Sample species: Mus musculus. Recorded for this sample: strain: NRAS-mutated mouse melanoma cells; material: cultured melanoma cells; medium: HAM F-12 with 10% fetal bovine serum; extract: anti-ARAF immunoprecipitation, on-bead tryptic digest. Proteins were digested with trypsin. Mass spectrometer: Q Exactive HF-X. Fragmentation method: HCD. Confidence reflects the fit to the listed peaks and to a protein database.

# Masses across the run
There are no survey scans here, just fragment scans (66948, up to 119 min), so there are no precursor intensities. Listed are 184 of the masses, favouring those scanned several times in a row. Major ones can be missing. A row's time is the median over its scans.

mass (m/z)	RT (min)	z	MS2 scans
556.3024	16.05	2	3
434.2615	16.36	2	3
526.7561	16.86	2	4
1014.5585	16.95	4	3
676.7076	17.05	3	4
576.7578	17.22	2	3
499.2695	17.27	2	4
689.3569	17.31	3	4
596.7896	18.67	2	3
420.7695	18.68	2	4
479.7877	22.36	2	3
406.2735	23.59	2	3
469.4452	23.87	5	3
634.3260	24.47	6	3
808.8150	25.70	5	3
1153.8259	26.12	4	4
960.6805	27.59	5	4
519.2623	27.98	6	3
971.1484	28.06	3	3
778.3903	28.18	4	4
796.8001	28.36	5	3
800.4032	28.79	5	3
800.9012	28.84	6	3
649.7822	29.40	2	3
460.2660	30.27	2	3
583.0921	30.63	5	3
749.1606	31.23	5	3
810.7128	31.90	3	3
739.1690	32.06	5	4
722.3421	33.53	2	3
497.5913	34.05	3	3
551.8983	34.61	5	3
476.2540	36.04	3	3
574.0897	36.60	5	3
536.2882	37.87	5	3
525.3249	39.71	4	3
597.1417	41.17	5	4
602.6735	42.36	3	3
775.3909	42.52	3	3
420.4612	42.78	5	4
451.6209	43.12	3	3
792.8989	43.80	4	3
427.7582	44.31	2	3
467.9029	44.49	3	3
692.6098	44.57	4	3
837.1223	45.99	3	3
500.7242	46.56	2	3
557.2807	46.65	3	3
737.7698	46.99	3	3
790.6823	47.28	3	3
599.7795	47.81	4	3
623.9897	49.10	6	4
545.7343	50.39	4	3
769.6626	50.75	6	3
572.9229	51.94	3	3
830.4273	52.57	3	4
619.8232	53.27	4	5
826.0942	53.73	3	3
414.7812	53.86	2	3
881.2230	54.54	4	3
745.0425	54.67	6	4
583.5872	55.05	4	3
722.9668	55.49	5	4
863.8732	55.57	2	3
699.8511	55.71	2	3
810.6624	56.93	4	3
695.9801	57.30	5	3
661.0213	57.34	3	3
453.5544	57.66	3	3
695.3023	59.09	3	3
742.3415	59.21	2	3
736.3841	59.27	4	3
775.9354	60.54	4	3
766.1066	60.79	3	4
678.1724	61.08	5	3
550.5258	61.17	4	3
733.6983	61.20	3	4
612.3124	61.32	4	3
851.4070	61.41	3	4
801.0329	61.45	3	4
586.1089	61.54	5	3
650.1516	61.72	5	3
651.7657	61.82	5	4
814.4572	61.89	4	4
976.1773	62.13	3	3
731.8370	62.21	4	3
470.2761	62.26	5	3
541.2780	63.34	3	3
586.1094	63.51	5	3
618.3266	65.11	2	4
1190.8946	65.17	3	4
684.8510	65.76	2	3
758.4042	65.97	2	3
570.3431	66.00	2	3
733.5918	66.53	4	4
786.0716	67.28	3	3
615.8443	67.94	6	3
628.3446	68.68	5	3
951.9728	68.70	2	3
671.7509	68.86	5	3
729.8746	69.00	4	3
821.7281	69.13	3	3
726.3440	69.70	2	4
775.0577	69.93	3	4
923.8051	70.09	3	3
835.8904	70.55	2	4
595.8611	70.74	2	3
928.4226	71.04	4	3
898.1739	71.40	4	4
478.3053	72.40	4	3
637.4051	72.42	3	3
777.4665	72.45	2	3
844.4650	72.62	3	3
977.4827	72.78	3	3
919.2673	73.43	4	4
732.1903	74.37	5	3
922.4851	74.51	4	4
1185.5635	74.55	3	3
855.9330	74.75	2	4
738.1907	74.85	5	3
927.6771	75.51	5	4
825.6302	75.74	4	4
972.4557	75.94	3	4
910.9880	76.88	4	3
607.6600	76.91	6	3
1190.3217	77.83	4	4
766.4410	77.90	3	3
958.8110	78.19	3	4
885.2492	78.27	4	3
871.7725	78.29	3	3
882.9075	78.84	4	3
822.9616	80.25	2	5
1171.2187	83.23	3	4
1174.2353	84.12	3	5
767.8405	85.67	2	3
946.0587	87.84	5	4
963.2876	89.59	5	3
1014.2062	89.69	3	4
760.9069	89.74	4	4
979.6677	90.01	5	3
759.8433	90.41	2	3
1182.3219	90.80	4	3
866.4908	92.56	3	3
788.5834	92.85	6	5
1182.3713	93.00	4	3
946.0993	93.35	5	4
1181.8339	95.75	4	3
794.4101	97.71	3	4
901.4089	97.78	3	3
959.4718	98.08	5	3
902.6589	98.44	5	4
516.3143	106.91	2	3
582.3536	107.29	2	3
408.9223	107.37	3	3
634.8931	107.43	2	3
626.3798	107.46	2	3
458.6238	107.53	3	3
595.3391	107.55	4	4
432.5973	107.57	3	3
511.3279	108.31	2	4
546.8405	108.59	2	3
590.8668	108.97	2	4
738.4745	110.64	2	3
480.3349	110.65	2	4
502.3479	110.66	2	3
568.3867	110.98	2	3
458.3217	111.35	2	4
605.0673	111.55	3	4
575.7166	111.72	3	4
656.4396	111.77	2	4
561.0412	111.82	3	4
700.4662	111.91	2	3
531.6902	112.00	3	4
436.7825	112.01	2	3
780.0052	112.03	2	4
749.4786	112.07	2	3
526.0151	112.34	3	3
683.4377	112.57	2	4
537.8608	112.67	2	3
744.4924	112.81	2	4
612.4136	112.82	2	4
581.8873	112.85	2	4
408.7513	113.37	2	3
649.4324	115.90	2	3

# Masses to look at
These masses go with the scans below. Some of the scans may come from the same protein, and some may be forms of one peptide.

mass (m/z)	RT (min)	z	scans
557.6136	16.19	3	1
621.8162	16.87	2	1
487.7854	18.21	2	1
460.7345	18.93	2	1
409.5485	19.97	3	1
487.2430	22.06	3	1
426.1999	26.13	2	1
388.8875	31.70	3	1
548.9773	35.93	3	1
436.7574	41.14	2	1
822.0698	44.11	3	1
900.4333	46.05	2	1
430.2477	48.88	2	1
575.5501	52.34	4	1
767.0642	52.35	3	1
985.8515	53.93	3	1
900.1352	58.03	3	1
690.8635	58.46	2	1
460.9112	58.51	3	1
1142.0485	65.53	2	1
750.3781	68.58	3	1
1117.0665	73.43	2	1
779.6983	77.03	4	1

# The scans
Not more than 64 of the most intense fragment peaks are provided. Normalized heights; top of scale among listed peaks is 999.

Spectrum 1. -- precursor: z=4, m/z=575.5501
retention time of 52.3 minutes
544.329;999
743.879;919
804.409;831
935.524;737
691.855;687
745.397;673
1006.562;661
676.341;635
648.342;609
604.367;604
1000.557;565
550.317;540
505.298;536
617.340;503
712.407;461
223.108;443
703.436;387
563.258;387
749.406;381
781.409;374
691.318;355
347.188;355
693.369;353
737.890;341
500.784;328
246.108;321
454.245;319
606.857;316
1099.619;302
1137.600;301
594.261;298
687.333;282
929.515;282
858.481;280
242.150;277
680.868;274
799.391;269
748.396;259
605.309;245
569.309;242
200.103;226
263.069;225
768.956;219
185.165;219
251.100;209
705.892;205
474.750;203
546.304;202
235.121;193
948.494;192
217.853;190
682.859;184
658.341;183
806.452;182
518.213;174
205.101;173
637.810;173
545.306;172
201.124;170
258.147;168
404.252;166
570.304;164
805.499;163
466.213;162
Suggested sequence: LPHAGEAQLSGTMAMTVVTKEK
Confidence: high
Annotation: 935.524 -> y8, 691.855 -> y13++, 1006.562 -> y9, 676.341 -> b7, 648.342 -> y12++, 604.367 -> y5, 505.298 -> y4, 703.436 -> y6, 563.258 -> int(PHAGEA), 246.108 -> int(SGT), 1137.600 -> y10, 748.396 -> y14++, 605.309 -> b6, 569.309 -> y10++, 258.147 -> y2-H2O, 404.252 -> y3
Another precursor seems to contribute: YSDM[Oxidation]IVAAIQAEKNR, 3+, precursor 575.63. Ions: 546.304 -> y4, 617.340 -> y5, 745.397 -> y6, 858.481 -> y7, 929.515 -> y8, 1000.557 -> y9, 1099.619 -> y10

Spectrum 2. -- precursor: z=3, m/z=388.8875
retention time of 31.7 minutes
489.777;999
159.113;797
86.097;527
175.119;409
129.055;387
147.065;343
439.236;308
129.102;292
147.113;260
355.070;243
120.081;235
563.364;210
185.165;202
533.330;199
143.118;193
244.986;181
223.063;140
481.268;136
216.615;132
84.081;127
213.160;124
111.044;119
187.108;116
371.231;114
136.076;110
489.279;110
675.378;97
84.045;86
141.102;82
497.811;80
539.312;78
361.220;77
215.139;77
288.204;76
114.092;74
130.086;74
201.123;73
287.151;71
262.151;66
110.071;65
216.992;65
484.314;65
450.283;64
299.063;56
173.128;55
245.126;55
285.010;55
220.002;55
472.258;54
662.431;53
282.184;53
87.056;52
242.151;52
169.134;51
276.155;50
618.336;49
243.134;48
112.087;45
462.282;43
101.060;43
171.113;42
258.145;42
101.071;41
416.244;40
Suggested sequence: SVFRSVQVSR
Confidence: high
Annotation: 489.777 -> y8++, 159.113 -> a2, 175.119 -> y1, 120.081 -> imm(F), 481.268 -> y8-NH3++, 187.108 -> b2, 489.279 -> y4, 675.378 -> y6, 84.045 -> imm(Q-NH3), 539.312 -> y9++, 361.220 -> y3, 262.151 -> y2, 245.126 -> y2-NH3, 112.087 -> imm(R-NH3), 101.071 -> imm(Q), 416.244 -> y7++

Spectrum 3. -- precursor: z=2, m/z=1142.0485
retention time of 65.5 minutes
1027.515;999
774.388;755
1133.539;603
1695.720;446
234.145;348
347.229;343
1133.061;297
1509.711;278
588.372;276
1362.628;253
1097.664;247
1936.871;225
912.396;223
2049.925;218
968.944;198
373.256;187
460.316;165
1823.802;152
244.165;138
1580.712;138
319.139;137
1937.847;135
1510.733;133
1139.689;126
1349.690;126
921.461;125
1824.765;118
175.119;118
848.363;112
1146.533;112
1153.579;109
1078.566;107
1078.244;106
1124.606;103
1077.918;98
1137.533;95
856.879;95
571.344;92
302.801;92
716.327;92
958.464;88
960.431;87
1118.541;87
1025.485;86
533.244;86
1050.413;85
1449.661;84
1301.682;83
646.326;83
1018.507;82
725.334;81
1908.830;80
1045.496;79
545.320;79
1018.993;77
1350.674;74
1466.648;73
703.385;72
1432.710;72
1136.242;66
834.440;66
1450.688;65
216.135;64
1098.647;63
Suggested sequence: NDFRLQPSSTSESMDQLLSK
Confidence: high
Annotation: 1027.515 -> y18++, 774.388 -> b6, 1133.539 -> p-NH3++, 1695.720 -> b15, 234.145 -> y2, 347.229 -> y3, 1133.061 -> p-H2O++, 1509.711 -> y14, 588.372 -> y5, 1362.628 -> b12, 1936.871 -> b17, 912.396 -> b16++, 2049.925 -> b18, 968.944 -> b17++, 460.316 -> y4, 1823.802 -> b16, 1580.712 -> b14, 921.461 -> y8, 848.363 -> b15++, 1146.533 -> b10, 1137.533 -> y10, 571.344 -> y5-NH3, 716.327 -> b13-H2O++, 958.464 -> b8, 960.431 -> b17-NH3++, 1025.485 -> b18++, 533.244 -> b4, 1449.661 -> b13, 646.326 -> b5, 1018.507 -> y18-H2O++, 725.334 -> b13++, 1045.496 -> b9, 545.320 -> int(FRLQ), 1018.993 -> y18-NH3++, 703.385 -> y6, 834.440 -> y7, 216.135 -> y2-H2O

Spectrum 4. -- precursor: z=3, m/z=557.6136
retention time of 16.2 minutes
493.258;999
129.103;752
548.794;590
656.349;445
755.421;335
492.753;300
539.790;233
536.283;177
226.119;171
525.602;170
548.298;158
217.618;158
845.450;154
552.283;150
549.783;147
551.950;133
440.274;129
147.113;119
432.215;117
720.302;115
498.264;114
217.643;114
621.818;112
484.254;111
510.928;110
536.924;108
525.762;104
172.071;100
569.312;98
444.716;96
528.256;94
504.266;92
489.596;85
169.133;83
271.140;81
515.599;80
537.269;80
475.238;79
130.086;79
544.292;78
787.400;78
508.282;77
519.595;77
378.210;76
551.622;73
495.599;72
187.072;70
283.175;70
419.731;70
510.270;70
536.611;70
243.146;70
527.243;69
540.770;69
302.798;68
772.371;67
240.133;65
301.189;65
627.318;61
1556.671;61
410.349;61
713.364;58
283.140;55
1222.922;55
Suggested sequence: ADNKGM[Oxidation]SPVVSEHRK
Confidence: high
Annotation: 129.103 -> y1-H2O, 656.349 -> y5, 755.421 -> y6, 536.283 -> p-CH4SO+++, 552.283 -> y4-NH3, 440.274 -> y3, 147.113 -> y1, 720.302 -> b7, 621.818 -> y11++, 569.312 -> y4, 130.086 -> y1-NH3, 378.210 -> y6++, 187.072 -> b2

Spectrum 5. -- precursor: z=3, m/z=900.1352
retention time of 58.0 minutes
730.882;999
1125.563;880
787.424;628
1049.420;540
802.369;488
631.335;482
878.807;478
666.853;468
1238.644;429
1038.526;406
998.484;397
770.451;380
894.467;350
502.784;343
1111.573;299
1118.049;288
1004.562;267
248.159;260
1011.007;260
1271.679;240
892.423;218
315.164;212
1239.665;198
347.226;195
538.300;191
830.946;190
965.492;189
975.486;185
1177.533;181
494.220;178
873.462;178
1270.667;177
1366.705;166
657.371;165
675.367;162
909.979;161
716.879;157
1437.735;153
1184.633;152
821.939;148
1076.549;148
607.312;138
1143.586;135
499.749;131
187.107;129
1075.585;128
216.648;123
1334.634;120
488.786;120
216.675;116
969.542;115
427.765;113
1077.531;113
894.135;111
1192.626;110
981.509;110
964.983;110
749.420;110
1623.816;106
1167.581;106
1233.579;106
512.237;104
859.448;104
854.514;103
Suggested sequence: SVQVSRLPHAGEAQLSGTMAMTVVTK
Confidence: high
Annotation: 730.882 -> b14++, 1125.563 -> y11, 787.424 -> b15++, 631.335 -> b12++, 666.853 -> b13++, 1238.644 -> y12, 1038.526 -> y10, 770.451 -> b7, 894.467 -> p-NH3+++, 502.784 -> b9++, 1118.049 -> b22-H2O++, 1004.562 -> b9, 248.159 -> y2, 1011.007 -> b20++, 315.164 -> b3, 347.226 -> y3, 538.300 -> b10++, 830.946 -> b16++, 965.492 -> y19++ isotope, 975.486 -> b19++, 1366.705 -> y13, 657.371 -> b6, 909.979 -> b18++, 1437.735 -> y14, 821.939 -> b16-H2O++, 1076.549 -> b21++, 187.107 -> b2, 1075.585 -> b10, 894.135 -> p-H2O+++, 1192.626 -> y23++, 981.509 -> y9, 964.983 -> y19++, 749.420 -> y7, 1623.816 -> y16, 1167.581 -> b23-H2O++, 859.448 -> b17++

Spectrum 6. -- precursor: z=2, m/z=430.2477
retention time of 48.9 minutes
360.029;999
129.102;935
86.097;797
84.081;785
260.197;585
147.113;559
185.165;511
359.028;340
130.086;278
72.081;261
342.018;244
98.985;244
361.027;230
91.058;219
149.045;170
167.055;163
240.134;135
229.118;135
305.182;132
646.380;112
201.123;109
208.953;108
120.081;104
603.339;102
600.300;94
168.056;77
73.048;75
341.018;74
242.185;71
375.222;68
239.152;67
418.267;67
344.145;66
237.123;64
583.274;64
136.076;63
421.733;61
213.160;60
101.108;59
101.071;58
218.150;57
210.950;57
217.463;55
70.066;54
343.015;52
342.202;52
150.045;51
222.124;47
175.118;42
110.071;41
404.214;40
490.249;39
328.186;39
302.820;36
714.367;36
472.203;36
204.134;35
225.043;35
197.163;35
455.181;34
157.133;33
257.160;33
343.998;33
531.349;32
Suggested sequence: KQIDDLK
Confidence: low
Lower-ranked matches: KQLDDLK (low)
The I/L forms fit the peaks equally well.
Annotation for the first candidate: 129.102 -> y1-H2O, 86.097 -> imm(L/I), 84.081 -> imm(K-NH3), 260.197 -> y2, 147.113 -> y1, 130.086 -> y1-NH3, 240.134 -> b2-NH3, 603.339 -> y5, 600.300 -> b5, 242.185 -> y2-H2O, 375.222 -> y3, 239.152 -> b2-H2O, 344.145 -> int(IDD), 583.274 -> b5-NH3, 421.733 -> p-NH3++, 101.108 -> a1, 101.071 -> imm(Q), 490.249 -> y4, 714.367 -> y6-NH3, 472.203 -> int(QIDD), 257.160 -> b2

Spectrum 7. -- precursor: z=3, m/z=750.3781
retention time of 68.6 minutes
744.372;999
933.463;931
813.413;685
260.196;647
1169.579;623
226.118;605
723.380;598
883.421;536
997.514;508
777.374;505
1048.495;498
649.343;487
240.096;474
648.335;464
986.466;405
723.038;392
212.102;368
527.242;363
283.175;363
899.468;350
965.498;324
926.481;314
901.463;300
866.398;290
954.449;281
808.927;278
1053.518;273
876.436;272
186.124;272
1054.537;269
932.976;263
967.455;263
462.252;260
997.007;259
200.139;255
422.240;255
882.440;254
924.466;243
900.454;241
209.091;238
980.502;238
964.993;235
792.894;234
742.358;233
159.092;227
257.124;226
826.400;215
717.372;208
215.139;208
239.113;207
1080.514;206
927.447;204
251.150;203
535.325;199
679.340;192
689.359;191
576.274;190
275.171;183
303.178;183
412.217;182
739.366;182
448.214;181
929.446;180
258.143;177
Suggested sequence: QQQTM[Oxidation]LRVSIDGVEWSDIK
Confidence: high
Annotation: 744.372 -> p-H2O+++, 933.463 -> y8, 260.196 -> y2, 997.514 -> y17++ isotope, 777.374 -> y6, 1048.495 -> y9, 240.096 -> b2-NH3, 648.335 -> y5, 986.466 -> b17-H2O++, 808.927 -> y14++, 876.436 -> y7, 932.976 -> y16++, 462.252 -> y4, 997.007 -> y17++, 882.440 -> y15++, 924.466 -> y16-NH3++, 792.894 -> b14-NH3++, 159.092 -> imm(W), 257.124 -> b2, 239.113 -> b2-H2O, 929.446 -> b16-NH3++

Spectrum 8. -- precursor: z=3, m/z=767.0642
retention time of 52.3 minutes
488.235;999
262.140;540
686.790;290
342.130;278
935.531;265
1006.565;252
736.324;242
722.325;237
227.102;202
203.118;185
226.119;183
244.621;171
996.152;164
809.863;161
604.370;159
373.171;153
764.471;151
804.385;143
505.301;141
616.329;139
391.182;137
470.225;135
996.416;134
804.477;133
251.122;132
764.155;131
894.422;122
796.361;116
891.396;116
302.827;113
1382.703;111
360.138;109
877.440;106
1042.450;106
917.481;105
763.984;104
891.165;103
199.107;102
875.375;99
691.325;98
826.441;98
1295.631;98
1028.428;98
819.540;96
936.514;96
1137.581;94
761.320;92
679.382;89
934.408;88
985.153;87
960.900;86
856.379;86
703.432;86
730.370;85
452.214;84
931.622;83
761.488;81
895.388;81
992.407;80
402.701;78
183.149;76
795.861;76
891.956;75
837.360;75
Same neutral mass as scan 1, at another charge and at about the same time. Recurring here: scan 1's y4, y5, y6, y8, y9 and y10.
Suggested sequence: LPHAGEAQLSGTMAMTVVTKEK
Confidence: fairly high
Annotation: 935.531 -> y8, 1006.565 -> y9, 604.370 -> y5, 804.385 -> b8, 505.301 -> y4, 804.477 -> y7, 1382.703 -> y13, 917.481 -> b9, 1137.581 -> y10, 703.432 -> y6, 402.701 -> b8++, 183.149 -> a2

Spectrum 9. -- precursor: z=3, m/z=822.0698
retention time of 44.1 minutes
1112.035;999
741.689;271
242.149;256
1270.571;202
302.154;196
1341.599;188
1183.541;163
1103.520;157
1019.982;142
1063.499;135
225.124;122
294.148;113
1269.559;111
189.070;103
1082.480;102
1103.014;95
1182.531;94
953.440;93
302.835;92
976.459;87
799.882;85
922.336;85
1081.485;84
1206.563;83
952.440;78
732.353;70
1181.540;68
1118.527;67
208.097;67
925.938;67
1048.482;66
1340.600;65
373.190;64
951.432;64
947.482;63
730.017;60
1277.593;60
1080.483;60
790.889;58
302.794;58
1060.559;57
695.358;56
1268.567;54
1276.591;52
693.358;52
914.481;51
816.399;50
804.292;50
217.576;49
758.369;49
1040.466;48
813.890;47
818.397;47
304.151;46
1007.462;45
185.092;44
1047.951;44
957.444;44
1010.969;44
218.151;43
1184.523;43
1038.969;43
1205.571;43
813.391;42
Suggested sequence: LQPSSTSESMDQLLSKNREGEK
Confidence: fairly high
Annotation: 1112.035 -> y20++, 741.689 -> y20+++, 242.149 -> b2, 1103.520 -> y20-NH3++, 1019.982 -> y18++, 1063.499 -> y19++, 225.124 -> b2-NH3, 1103.014 -> y20-H2O++, 976.459 -> y17++, 732.353 -> y6, 925.938 -> y16++, 1048.482 -> b10, 947.482 -> y8, 1060.559 -> y9, 816.399 -> p-NH3+++, 1010.969 -> y18-H2O++
Another precursor seems to contribute: MGIASTEEETQAVM[Oxidation]K, 2+, precursor 820.88. Ions: 189.070 -> b2, 294.148 -> y2, 302.154 -> b3, 373.190 -> b4, 693.358 -> y6, 951.432 -> y8, 1080.483 -> y9

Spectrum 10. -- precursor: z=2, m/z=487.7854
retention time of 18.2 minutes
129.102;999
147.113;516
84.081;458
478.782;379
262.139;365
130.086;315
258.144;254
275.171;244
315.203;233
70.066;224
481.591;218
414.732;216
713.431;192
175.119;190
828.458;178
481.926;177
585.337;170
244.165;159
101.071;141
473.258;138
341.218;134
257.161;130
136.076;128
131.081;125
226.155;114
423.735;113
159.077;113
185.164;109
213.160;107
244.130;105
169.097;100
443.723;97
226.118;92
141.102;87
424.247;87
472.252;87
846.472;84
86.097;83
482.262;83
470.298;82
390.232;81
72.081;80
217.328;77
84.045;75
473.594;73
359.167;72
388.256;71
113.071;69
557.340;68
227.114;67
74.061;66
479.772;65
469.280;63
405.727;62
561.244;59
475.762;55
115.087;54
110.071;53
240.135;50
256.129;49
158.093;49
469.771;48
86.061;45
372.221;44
Suggested sequence: SRDLIKDK
Confidence: high
Annotation: 129.102 -> y1-H2O, 147.113 -> y1, 84.081 -> imm(K-NH3), 478.782 -> p-H2O++, 262.139 -> y2, 130.086 -> y1-NH3, 414.732 -> b7++, 713.431 -> b6, 828.458 -> b7, 585.337 -> b5, 244.130 -> y2-H2O, 472.252 -> b4, 86.097 -> imm(L/I), 470.298 -> int(DLIK), 390.232 -> y3, 359.167 -> b3, 557.340 -> a5, 227.114 -> b2-NH3, 405.727 -> b7-H2O++, 372.221 -> y3-H2O

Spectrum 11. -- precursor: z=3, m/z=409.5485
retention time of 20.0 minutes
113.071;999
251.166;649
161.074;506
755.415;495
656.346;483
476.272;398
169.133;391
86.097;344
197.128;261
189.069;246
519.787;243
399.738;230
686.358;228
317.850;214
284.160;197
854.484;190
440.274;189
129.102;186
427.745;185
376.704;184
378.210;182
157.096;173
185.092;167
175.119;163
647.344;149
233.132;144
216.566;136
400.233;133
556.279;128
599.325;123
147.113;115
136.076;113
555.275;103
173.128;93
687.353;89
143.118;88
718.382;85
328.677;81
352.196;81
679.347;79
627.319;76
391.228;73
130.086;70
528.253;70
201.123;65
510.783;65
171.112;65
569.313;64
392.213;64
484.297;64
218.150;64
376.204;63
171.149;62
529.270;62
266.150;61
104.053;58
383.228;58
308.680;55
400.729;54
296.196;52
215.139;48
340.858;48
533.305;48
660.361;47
Against scan 4, the neutral mass is about 444.20 Da lighter. The peaks in common include scan 4's y1, y3, y4, y5, y6 and y6++.
Suggested sequence: GMSPVVSEHRK
Confidence: high
Annotation: 161.074 -> a2, 755.415 -> y6, 656.346 -> y5, 476.272 -> y8++, 189.069 -> b2, 519.787 -> y9++, 317.850 -> y8+++, 284.160 -> int(SPV), 854.484 -> y7, 440.274 -> y3, 129.102 -> y1-H2O, 427.745 -> y7++, 378.210 -> y6++, 147.113 -> y1, 328.677 -> y5++, 130.086 -> y1-NH3, 510.783 -> y9-H2O++, 569.313 -> y4, 266.150 -> int(SPV-H2O), 104.053 -> imm(M), 383.228 -> int(SPVV), 296.196 -> int(PVV)

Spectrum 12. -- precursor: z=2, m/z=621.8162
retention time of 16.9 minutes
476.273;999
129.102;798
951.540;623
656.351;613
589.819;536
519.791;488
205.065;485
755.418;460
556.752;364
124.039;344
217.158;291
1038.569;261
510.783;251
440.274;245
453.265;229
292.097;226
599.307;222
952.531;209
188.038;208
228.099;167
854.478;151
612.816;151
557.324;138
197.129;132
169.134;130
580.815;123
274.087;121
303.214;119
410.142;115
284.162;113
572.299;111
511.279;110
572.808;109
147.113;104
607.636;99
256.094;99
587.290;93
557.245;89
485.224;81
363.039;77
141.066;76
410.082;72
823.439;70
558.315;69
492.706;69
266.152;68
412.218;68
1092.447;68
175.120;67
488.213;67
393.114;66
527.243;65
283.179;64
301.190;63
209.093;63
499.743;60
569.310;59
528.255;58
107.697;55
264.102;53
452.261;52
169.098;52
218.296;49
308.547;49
Against scan 11, the neutral mass is about 15.99 Da heavier. The peaks in common include scan 11's y1, y3, y4, y5, y6, y7, y8++ and y9++. Shifted by that mass: scan 11's b2 to 205.065.
Suggested sequence: GM[Oxidation]SPVVSEHRK
Confidence: high
Annotation: 476.273 -> y8++, 129.102 -> y1-H2O, 951.540 -> y8, 656.351 -> y5, 589.819 -> p-CH4SO++, 519.791 -> y9++, 205.065 -> b2, 755.418 -> y6, 1038.569 -> y9, 510.783 -> y9-H2O++, 440.274 -> y3, 292.097 -> b3, 228.099 -> b3-CH4SO, 854.478 -> y7, 612.816 -> p-H2O++, 197.129 -> int(PV), 169.134 -> int(PV-CO), 274.087 -> b3-H2O, 303.214 -> y2, 284.162 -> int(SPV), 511.279 -> y9-NH3++, 147.113 -> y1, 587.290 -> b6, 141.066 -> b2-CH4SO, 266.152 -> int(SPV-H2O), 488.213 -> b5, 569.310 -> y4, 264.102 -> a3

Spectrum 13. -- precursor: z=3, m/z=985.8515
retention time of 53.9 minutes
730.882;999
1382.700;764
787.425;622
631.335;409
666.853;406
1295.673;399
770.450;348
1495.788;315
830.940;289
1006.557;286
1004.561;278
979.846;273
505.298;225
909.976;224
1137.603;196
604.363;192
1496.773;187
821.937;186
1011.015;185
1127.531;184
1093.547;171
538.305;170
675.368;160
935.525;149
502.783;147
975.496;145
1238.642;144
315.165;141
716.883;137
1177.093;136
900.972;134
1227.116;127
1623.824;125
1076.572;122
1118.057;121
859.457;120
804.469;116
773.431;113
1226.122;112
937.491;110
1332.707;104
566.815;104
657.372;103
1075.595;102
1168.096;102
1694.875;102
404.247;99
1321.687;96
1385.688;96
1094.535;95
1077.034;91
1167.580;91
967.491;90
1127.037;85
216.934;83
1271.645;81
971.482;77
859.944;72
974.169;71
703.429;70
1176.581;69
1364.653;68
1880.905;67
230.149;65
Compared with scan 5, the neutral mass is about 257.15 Da heavier. The peaks in common include scan 5's b13++, b14++, b15++, b16++, b17++, b18++, b19++ and b20++. Shifted by that mass: scan 5's y2 to 505.298 (y4 here), y3 to 604.363 (y5 here), y7 to 1006.557 (y9 here), y9 to 1238.642 (y11 here), y10 to 1295.673 (y12 here).
Suggested sequence: SVQVSRLPHAGEAQLSGTMAMTVVTKEK
Confidence: high
Annotation: 730.882 -> b14++, 1382.700 -> y13, 787.425 -> b15++, 631.335 -> b12++, 666.853 -> b13++, 1295.673 -> y12, 770.450 -> b7, 1495.788 -> y14, 830.940 -> b16++, 1006.557 -> y9, 1004.561 -> b9, 979.846 -> p-H2O+++, 505.298 -> y4, 909.976 -> b18++, 1137.603 -> y10, 604.363 -> y5, 821.937 -> b16-H2O++, 1011.015 -> b20++, 1127.531 -> b22++ isotope, 1093.547 -> y21++, 538.305 -> b10++, 935.525 -> y8, 502.783 -> b9++, 975.496 -> b19++, 1238.642 -> y11, 315.165 -> b3, 1177.093 -> b23++ isotope, 900.972 -> b18-H2O++, 1623.824 -> y15, 1118.057 -> b22-H2O++, 859.457 -> b17++, 804.469 -> y7, 1226.122 -> b24++, 1332.707 -> b13, 566.815 -> b11++, 657.372 -> b6, 1075.595 -> b10, 1168.096 -> b23-NH3++, 1694.875 -> y16, 404.247 -> y3, 1167.580 -> b23-H2O++, 967.491 -> y19-H2O++, 1127.037 -> b22++, 1271.645 -> y24++, 703.429 -> y6, 1176.581 -> b23++, 230.149 -> int(TK)

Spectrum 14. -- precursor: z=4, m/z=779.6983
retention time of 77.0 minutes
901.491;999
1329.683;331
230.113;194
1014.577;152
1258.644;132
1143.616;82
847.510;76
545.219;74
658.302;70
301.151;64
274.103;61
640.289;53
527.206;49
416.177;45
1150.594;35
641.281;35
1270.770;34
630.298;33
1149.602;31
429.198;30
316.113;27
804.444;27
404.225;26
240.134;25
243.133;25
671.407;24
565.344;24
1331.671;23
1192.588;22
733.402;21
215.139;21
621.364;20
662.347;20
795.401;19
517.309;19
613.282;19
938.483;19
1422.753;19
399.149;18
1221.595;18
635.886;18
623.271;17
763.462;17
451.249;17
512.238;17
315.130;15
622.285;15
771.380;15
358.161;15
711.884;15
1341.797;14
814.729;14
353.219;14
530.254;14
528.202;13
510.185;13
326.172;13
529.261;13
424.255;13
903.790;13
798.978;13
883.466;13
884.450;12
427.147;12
Suggested sequence: LEFLHKTPVEEVPAAIAPFQGRVLIGVGK
Confidence: fairly high
Annotation: 847.510 -> y17++, 1270.770 -> y12, 243.133 -> b2, 671.407 -> y13++, 565.344 -> y17+++, 215.139 -> a2, 662.347 -> b11++, 1422.753 -> b12, 635.886 -> y12++, 763.462 -> y15++, 711.884 -> b12++, 1341.797 -> y13, 424.255 -> y12+++, 798.978 -> y16++

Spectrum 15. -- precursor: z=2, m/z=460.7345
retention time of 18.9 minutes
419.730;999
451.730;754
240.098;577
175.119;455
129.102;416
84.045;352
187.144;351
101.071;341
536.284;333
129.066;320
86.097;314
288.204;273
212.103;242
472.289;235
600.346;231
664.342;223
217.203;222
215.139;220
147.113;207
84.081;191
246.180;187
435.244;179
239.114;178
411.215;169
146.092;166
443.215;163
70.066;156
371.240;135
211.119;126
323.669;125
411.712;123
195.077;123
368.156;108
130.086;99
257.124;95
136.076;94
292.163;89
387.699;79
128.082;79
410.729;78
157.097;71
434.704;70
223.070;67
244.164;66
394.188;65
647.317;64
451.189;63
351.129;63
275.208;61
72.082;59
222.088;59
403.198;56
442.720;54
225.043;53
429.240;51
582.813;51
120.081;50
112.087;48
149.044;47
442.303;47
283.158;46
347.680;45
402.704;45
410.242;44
Suggested sequence: QQQTM[Oxidation]LR
Confidence: high
Annotation: 451.730 -> p-H2O++, 240.098 -> b2-NH3, 175.119 -> y1, 84.045 -> imm(Q-NH3), 101.071 -> a1, 536.284 -> y4, 86.097 -> imm(L/I), 288.204 -> y2, 472.289 -> y4-CH4SO, 600.346 -> y5-CH4SO, 664.342 -> y5, 435.244 -> y3, 239.114 -> b2-H2O, 371.240 -> y3-CH4SO, 323.669 -> y5-H2O++, 368.156 -> b3-NH3, 257.124 -> b2, 387.699 -> y6-H2O++, 647.317 -> y5-NH3, 112.087 -> imm(R-NH3)

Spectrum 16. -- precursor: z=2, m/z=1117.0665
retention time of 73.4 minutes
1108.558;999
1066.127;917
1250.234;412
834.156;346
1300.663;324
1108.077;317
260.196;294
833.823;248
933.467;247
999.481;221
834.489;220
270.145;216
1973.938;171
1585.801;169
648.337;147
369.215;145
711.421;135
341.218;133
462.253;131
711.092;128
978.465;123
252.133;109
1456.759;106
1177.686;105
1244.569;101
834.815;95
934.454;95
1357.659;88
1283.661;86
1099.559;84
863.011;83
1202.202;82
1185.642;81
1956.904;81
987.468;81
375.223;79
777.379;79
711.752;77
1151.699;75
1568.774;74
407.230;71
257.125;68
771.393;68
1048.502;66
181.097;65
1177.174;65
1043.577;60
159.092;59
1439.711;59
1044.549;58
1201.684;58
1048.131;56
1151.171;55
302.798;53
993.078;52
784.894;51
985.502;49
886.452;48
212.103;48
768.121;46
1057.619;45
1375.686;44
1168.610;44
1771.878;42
Relative to scan 7, this peptide measures about 15.99 Da lighter. The peaks in common include scan 7's b2, y2, y4, y5, y6, y8 and y9.
Suggested sequence: QQQTMLRVSIDGVEWSDIK
Confidence: high
Annotation: 1108.558 -> p-NH3++, 1300.663 -> b11, 260.196 -> y2, 933.467 -> y8, 1973.938 -> b17, 1585.801 -> b14, 648.337 -> y5, 462.253 -> y4, 978.465 -> b17-H2O++, 1456.759 -> b13, 1185.642 -> b10, 1956.904 -> b17-NH3, 987.468 -> b17++, 375.223 -> y3, 777.379 -> y6, 1568.774 -> b14-NH3, 257.125 -> b2, 1048.502 -> y9, 159.092 -> imm(W), 784.894 -> b14-NH3++, 886.452 -> b7, 1168.610 -> b10-NH3, 1771.878 -> b15

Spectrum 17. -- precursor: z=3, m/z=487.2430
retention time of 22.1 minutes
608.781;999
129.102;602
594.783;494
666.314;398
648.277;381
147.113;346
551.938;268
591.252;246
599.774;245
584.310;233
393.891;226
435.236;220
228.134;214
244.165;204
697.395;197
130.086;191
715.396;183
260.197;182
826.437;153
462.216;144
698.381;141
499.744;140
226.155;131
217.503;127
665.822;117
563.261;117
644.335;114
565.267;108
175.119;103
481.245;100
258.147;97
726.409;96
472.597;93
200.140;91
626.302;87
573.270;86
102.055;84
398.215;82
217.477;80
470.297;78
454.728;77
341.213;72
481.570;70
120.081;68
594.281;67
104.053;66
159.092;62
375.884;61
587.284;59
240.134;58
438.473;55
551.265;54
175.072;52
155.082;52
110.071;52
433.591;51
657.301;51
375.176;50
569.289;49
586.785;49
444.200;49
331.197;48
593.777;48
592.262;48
Suggested sequence: RMSSEGPPRMSPK
Confidence: high
Annotation: 608.781 -> b11++, 129.102 -> y1-H2O, 648.277 -> b6, 147.113 -> y1, 591.252 -> b5, 599.774 -> b11-H2O++, 435.236 -> y8++, 244.165 -> y2, 697.395 -> y6-H2O, 130.086 -> y1-NH3, 715.396 -> y6, 462.216 -> b4, 499.744 -> b9++, 226.155 -> y2-H2O, 563.261 -> a5, 565.267 -> b10++, 481.245 -> p-H2O+++, 102.055 -> imm(E), 398.215 -> y7-NH3++, 481.570 -> p-NH3+++, 104.053 -> imm(M), 587.284 -> y11++ isotope, 175.072 -> int(SS), 155.082 -> int(GP), 657.301 -> b12++, 375.176 -> b3, 569.289 -> int(PPRMS), 586.785 -> y11++, 444.200 -> b4-H2O, 331.197 -> y3

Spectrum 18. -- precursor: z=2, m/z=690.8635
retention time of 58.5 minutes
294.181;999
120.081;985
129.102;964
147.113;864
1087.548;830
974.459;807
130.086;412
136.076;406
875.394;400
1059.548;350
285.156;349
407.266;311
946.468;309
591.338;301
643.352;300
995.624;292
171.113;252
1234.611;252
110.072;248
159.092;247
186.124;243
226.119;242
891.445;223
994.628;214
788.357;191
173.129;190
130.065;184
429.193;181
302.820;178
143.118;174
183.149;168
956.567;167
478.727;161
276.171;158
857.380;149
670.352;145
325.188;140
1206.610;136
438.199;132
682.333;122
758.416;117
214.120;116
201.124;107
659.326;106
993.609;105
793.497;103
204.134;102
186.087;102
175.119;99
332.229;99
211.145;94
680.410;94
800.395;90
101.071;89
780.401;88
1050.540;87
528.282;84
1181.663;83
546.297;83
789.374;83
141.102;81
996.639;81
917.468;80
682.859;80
Suggested sequence: REEIMESVLFK
Confidence: high
Annotation: 294.181 -> y2, 120.081 -> imm(F), 129.102 -> y1-H2O, 147.113 -> y1, 1087.548 -> b9, 974.459 -> b8, 130.086 -> y1-NH3, 875.394 -> b7, 1059.548 -> a9, 407.266 -> y3, 946.468 -> a8, 1234.611 -> b10, 788.357 -> b6, 429.193 -> b7-H2O++, 478.727 -> b8-H2O++, 276.171 -> y2-H2O, 857.380 -> b7-H2O, 1206.610 -> y10-H2O, 438.199 -> b7++, 659.326 -> b5, 528.282 -> b4

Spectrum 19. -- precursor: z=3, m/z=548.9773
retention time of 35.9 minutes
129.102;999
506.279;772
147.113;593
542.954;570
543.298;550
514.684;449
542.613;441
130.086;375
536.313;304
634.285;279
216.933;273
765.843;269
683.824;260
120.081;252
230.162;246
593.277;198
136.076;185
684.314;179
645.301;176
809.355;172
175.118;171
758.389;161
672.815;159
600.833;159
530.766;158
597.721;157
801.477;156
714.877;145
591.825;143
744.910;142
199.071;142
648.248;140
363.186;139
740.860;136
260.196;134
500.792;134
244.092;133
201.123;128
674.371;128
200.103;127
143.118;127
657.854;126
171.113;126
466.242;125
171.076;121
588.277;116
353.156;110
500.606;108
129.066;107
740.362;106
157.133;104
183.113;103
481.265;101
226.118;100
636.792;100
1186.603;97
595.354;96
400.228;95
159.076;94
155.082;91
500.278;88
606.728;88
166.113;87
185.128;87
Suggested sequence: RPIVEFSLEDRRK
Confidence: fairly high
Annotation: 129.102 -> y1-H2O, 147.113 -> y1, 543.298 -> p-NH3+++, 130.086 -> y1-NH3, 120.081 -> imm(F), 230.162 -> y3++, 175.118 -> b3-H2O++, 744.910 -> y12++, 1186.603 -> b10, 595.354 -> b5, 400.228 -> y6-NH3++

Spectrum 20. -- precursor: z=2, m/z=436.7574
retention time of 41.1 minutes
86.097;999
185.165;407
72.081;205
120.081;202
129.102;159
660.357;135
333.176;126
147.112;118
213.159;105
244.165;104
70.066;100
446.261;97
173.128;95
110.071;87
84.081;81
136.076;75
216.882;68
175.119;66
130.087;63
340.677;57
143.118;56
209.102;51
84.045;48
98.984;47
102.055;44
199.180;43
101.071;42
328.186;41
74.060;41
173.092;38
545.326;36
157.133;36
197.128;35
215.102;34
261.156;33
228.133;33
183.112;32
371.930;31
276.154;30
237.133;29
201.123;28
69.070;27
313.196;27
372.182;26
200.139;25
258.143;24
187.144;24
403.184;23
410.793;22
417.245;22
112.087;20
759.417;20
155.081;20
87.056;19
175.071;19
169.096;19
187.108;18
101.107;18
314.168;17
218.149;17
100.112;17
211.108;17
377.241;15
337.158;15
Suggested sequence: IVDVIGEK
Confidence: high
Annotation: 86.097 -> imm(L/I), 185.165 -> a2, 72.081 -> imm(V), 129.102 -> y1-H2O, 660.357 -> y6, 333.176 -> y3, 147.112 -> y1, 213.159 -> b2, 446.261 -> y4, 84.081 -> imm(K-NH3), 130.087 -> y1-NH3, 84.045 -> imm(E-H2O), 102.055 -> imm(E), 328.186 -> b3, 545.326 -> y5, 215.102 -> int(VD), 276.154 -> y2, 258.143 -> y2-H2O, 759.417 -> y7, 187.108 -> int(VD-CO), 101.107 -> imm(K), 314.168 -> int(VDV)

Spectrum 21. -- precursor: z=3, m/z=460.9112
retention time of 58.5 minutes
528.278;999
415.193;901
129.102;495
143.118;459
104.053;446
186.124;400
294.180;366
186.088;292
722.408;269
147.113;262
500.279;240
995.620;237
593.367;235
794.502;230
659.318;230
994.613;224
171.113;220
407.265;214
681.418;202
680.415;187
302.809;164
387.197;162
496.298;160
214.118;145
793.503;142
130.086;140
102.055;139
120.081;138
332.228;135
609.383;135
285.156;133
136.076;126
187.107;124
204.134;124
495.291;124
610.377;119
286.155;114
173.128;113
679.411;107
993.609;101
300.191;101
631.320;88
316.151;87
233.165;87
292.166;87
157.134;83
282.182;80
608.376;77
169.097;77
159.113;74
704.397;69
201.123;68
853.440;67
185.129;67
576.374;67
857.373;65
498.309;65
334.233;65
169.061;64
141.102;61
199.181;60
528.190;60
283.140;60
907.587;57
The same neutral mass as scan 18, at another charge and at about the same time. The peaks in common include that scan's b4, b5, y1, y2 and y3.
Suggested sequence: REEIMESVLFK
Confidence: high
Annotation: 528.278 -> b4, 415.193 -> b3, 129.102 -> y1-H2O, 104.053 -> imm(M), 294.180 -> y2, 722.408 -> y6, 147.113 -> y1, 500.279 -> a4, 593.367 -> y5, 659.318 -> b5, 407.265 -> y3, 387.197 -> a3, 130.086 -> y1-NH3, 102.055 -> imm(E), 120.081 -> imm(F), 187.107 -> int(SV), 204.134 -> y3++, 300.191 -> int(SVL), 631.320 -> a5, 316.151 -> int(ESV), 282.182 -> int(SVL-H2O), 169.097 -> int(SV-H2O), 159.113 -> int(SV-CO), 704.397 -> y6-H2O

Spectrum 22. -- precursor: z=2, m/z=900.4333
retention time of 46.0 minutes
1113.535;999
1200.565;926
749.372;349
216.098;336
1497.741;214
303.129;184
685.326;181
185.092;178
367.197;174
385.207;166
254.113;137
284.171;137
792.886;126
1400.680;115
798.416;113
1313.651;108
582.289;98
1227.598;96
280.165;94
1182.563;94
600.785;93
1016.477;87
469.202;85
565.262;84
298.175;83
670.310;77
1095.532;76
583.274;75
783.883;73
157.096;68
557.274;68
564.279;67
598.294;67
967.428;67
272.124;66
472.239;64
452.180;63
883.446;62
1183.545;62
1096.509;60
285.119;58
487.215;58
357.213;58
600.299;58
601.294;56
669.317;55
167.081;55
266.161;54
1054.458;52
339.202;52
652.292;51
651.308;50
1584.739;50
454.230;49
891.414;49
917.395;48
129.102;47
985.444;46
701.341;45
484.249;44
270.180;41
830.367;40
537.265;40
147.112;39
Suggested sequence: TNSPSISPSMLSNAEHK
Confidence: high
Annotation: 1113.535 -> y10, 1200.565 -> y11, 749.372 -> y14++, 216.098 -> b2, 1497.741 -> y14, 303.129 -> b3, 685.326 -> y6, 185.092 -> int(SP), 385.207 -> int(SPSI), 254.113 -> int(SPS-H2O), 284.171 -> y2, 792.886 -> y15++, 1400.680 -> y13, 798.416 -> y7, 1313.651 -> y12, 582.289 -> b6-H2O, 280.165 -> int(PSI-H2O), 1182.563 -> y11-H2O, 600.785 -> y11++, 1016.477 -> y9, 469.202 -> b5-H2O, 298.175 -> int(PSI), 1095.532 -> y10-H2O, 583.274 -> b6-NH3, 783.883 -> y15-H2O++, 157.096 -> int(SP-CO), 557.274 -> y10++, 598.294 -> y5, 272.124 -> int(SPS), 1183.545 -> y11-NH3, 1096.509 -> y10-NH3, 285.119 -> b3-H2O, 487.215 -> b5, 600.299 -> b6, 669.317 -> b7-H2O, 167.081 -> int(SP-H2O), 266.161 -> y2-H2O, 129.102 -> y1-H2O, 484.249 -> y4, 147.112 -> y1

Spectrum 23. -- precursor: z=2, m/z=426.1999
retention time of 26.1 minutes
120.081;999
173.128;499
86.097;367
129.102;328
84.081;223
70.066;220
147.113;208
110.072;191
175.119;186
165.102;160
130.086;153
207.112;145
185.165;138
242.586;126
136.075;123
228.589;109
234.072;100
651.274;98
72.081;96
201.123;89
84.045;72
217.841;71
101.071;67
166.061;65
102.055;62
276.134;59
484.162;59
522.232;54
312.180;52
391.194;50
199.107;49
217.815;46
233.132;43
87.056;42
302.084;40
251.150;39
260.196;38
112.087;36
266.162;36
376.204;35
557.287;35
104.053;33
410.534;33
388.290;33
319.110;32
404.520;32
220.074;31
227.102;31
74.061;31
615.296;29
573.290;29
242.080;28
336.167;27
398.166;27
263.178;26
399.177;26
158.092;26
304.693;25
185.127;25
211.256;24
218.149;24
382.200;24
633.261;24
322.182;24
Suggested sequence: SLEMSER
Confidence: low
Annotation: 173.128 -> a2, 86.097 -> imm(L/I), 175.119 -> y1, 651.274 -> y5, 201.123 -> b2, 84.045 -> imm(E-H2O), 102.055 -> imm(E), 522.232 -> y4, 391.194 -> y3, 112.087 -> imm(R-NH3), 104.053 -> imm(M), 158.092 -> y1-NH3, 633.261 -> y5-H2O

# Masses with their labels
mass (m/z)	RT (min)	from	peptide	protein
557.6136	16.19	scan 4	ADNKGM[Oxidation]SPVVSEHRK	Atxn2
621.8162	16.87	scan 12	GM[Oxidation]SPVVSEHRK	Atxn2
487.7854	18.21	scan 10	SRDLIKDK	Atxn2
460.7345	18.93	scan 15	QQQTM[Oxidation]LR	Pacs1
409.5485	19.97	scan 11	GMSPVVSEHRK	Atxn2
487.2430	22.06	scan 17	RMSSEGPPRMSPK	Atxn2
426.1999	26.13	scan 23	SLEMSER (uncertain)	Prkar2a, if the peptide is right
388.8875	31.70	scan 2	SVFRSVQVSR	Pacs1
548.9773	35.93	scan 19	RPIVEFSLEDRRK	Rbm28
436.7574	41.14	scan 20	IVDVIGEK	Prkar2a
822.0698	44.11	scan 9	LQPSSTSESMDQLLSKNREGEK	Atxn2
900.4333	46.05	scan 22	TNSPSISPSMLSNAEHK	Atxn2
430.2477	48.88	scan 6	KQIDDLK (I or L uncertain)	Atxn2 (or a close relative)
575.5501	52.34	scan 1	LPHAGEAQLSGTMAMTVVTKEK	Pacs1
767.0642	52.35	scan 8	LPHAGEAQLSGTMAMTVVTKEK	Pacs1
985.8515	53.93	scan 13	SVQVSRLPHAGEAQLSGTMAMTVVTKEK	Pacs1
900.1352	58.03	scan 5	SVQVSRLPHAGEAQLSGTMAMTVVTK	Pacs1
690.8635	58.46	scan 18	REEIMESVLFK	Atxn2
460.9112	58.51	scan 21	REEIMESVLFK	Atxn2
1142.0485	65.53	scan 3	NDFRLQPSSTSESMDQLLSK	Atxn2
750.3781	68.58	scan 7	QQQTM[Oxidation]LRVSIDGVEWSDIK	Pacs1
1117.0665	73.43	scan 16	QQQTMLRVSIDGVEWSDIK	Pacs1
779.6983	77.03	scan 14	LEFLHKTPVEEVPAAIAPFQGRVLIGVGK	Sf3b3

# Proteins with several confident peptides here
- Scans 1, 2, 5, 7, 8, 13, 15 and 16: 6 peptides of Phosphofurin acidic cluster sorting protein 1 (Pacs1, Q8K212). These scans cover residues 849-880 and 917-935 of its 961 residues.
- Scans 3, 4, 6, 9, 10, 11, 12, 17, 18, 21 and 22: 9 peptides of Ataxin-2 (Atxn2, O70305). These scans cover residues 291-301, 583-595, 747-767, 771-804 and 830-846 of its 1285 residues. 1 of the peptides could also come from a close relative.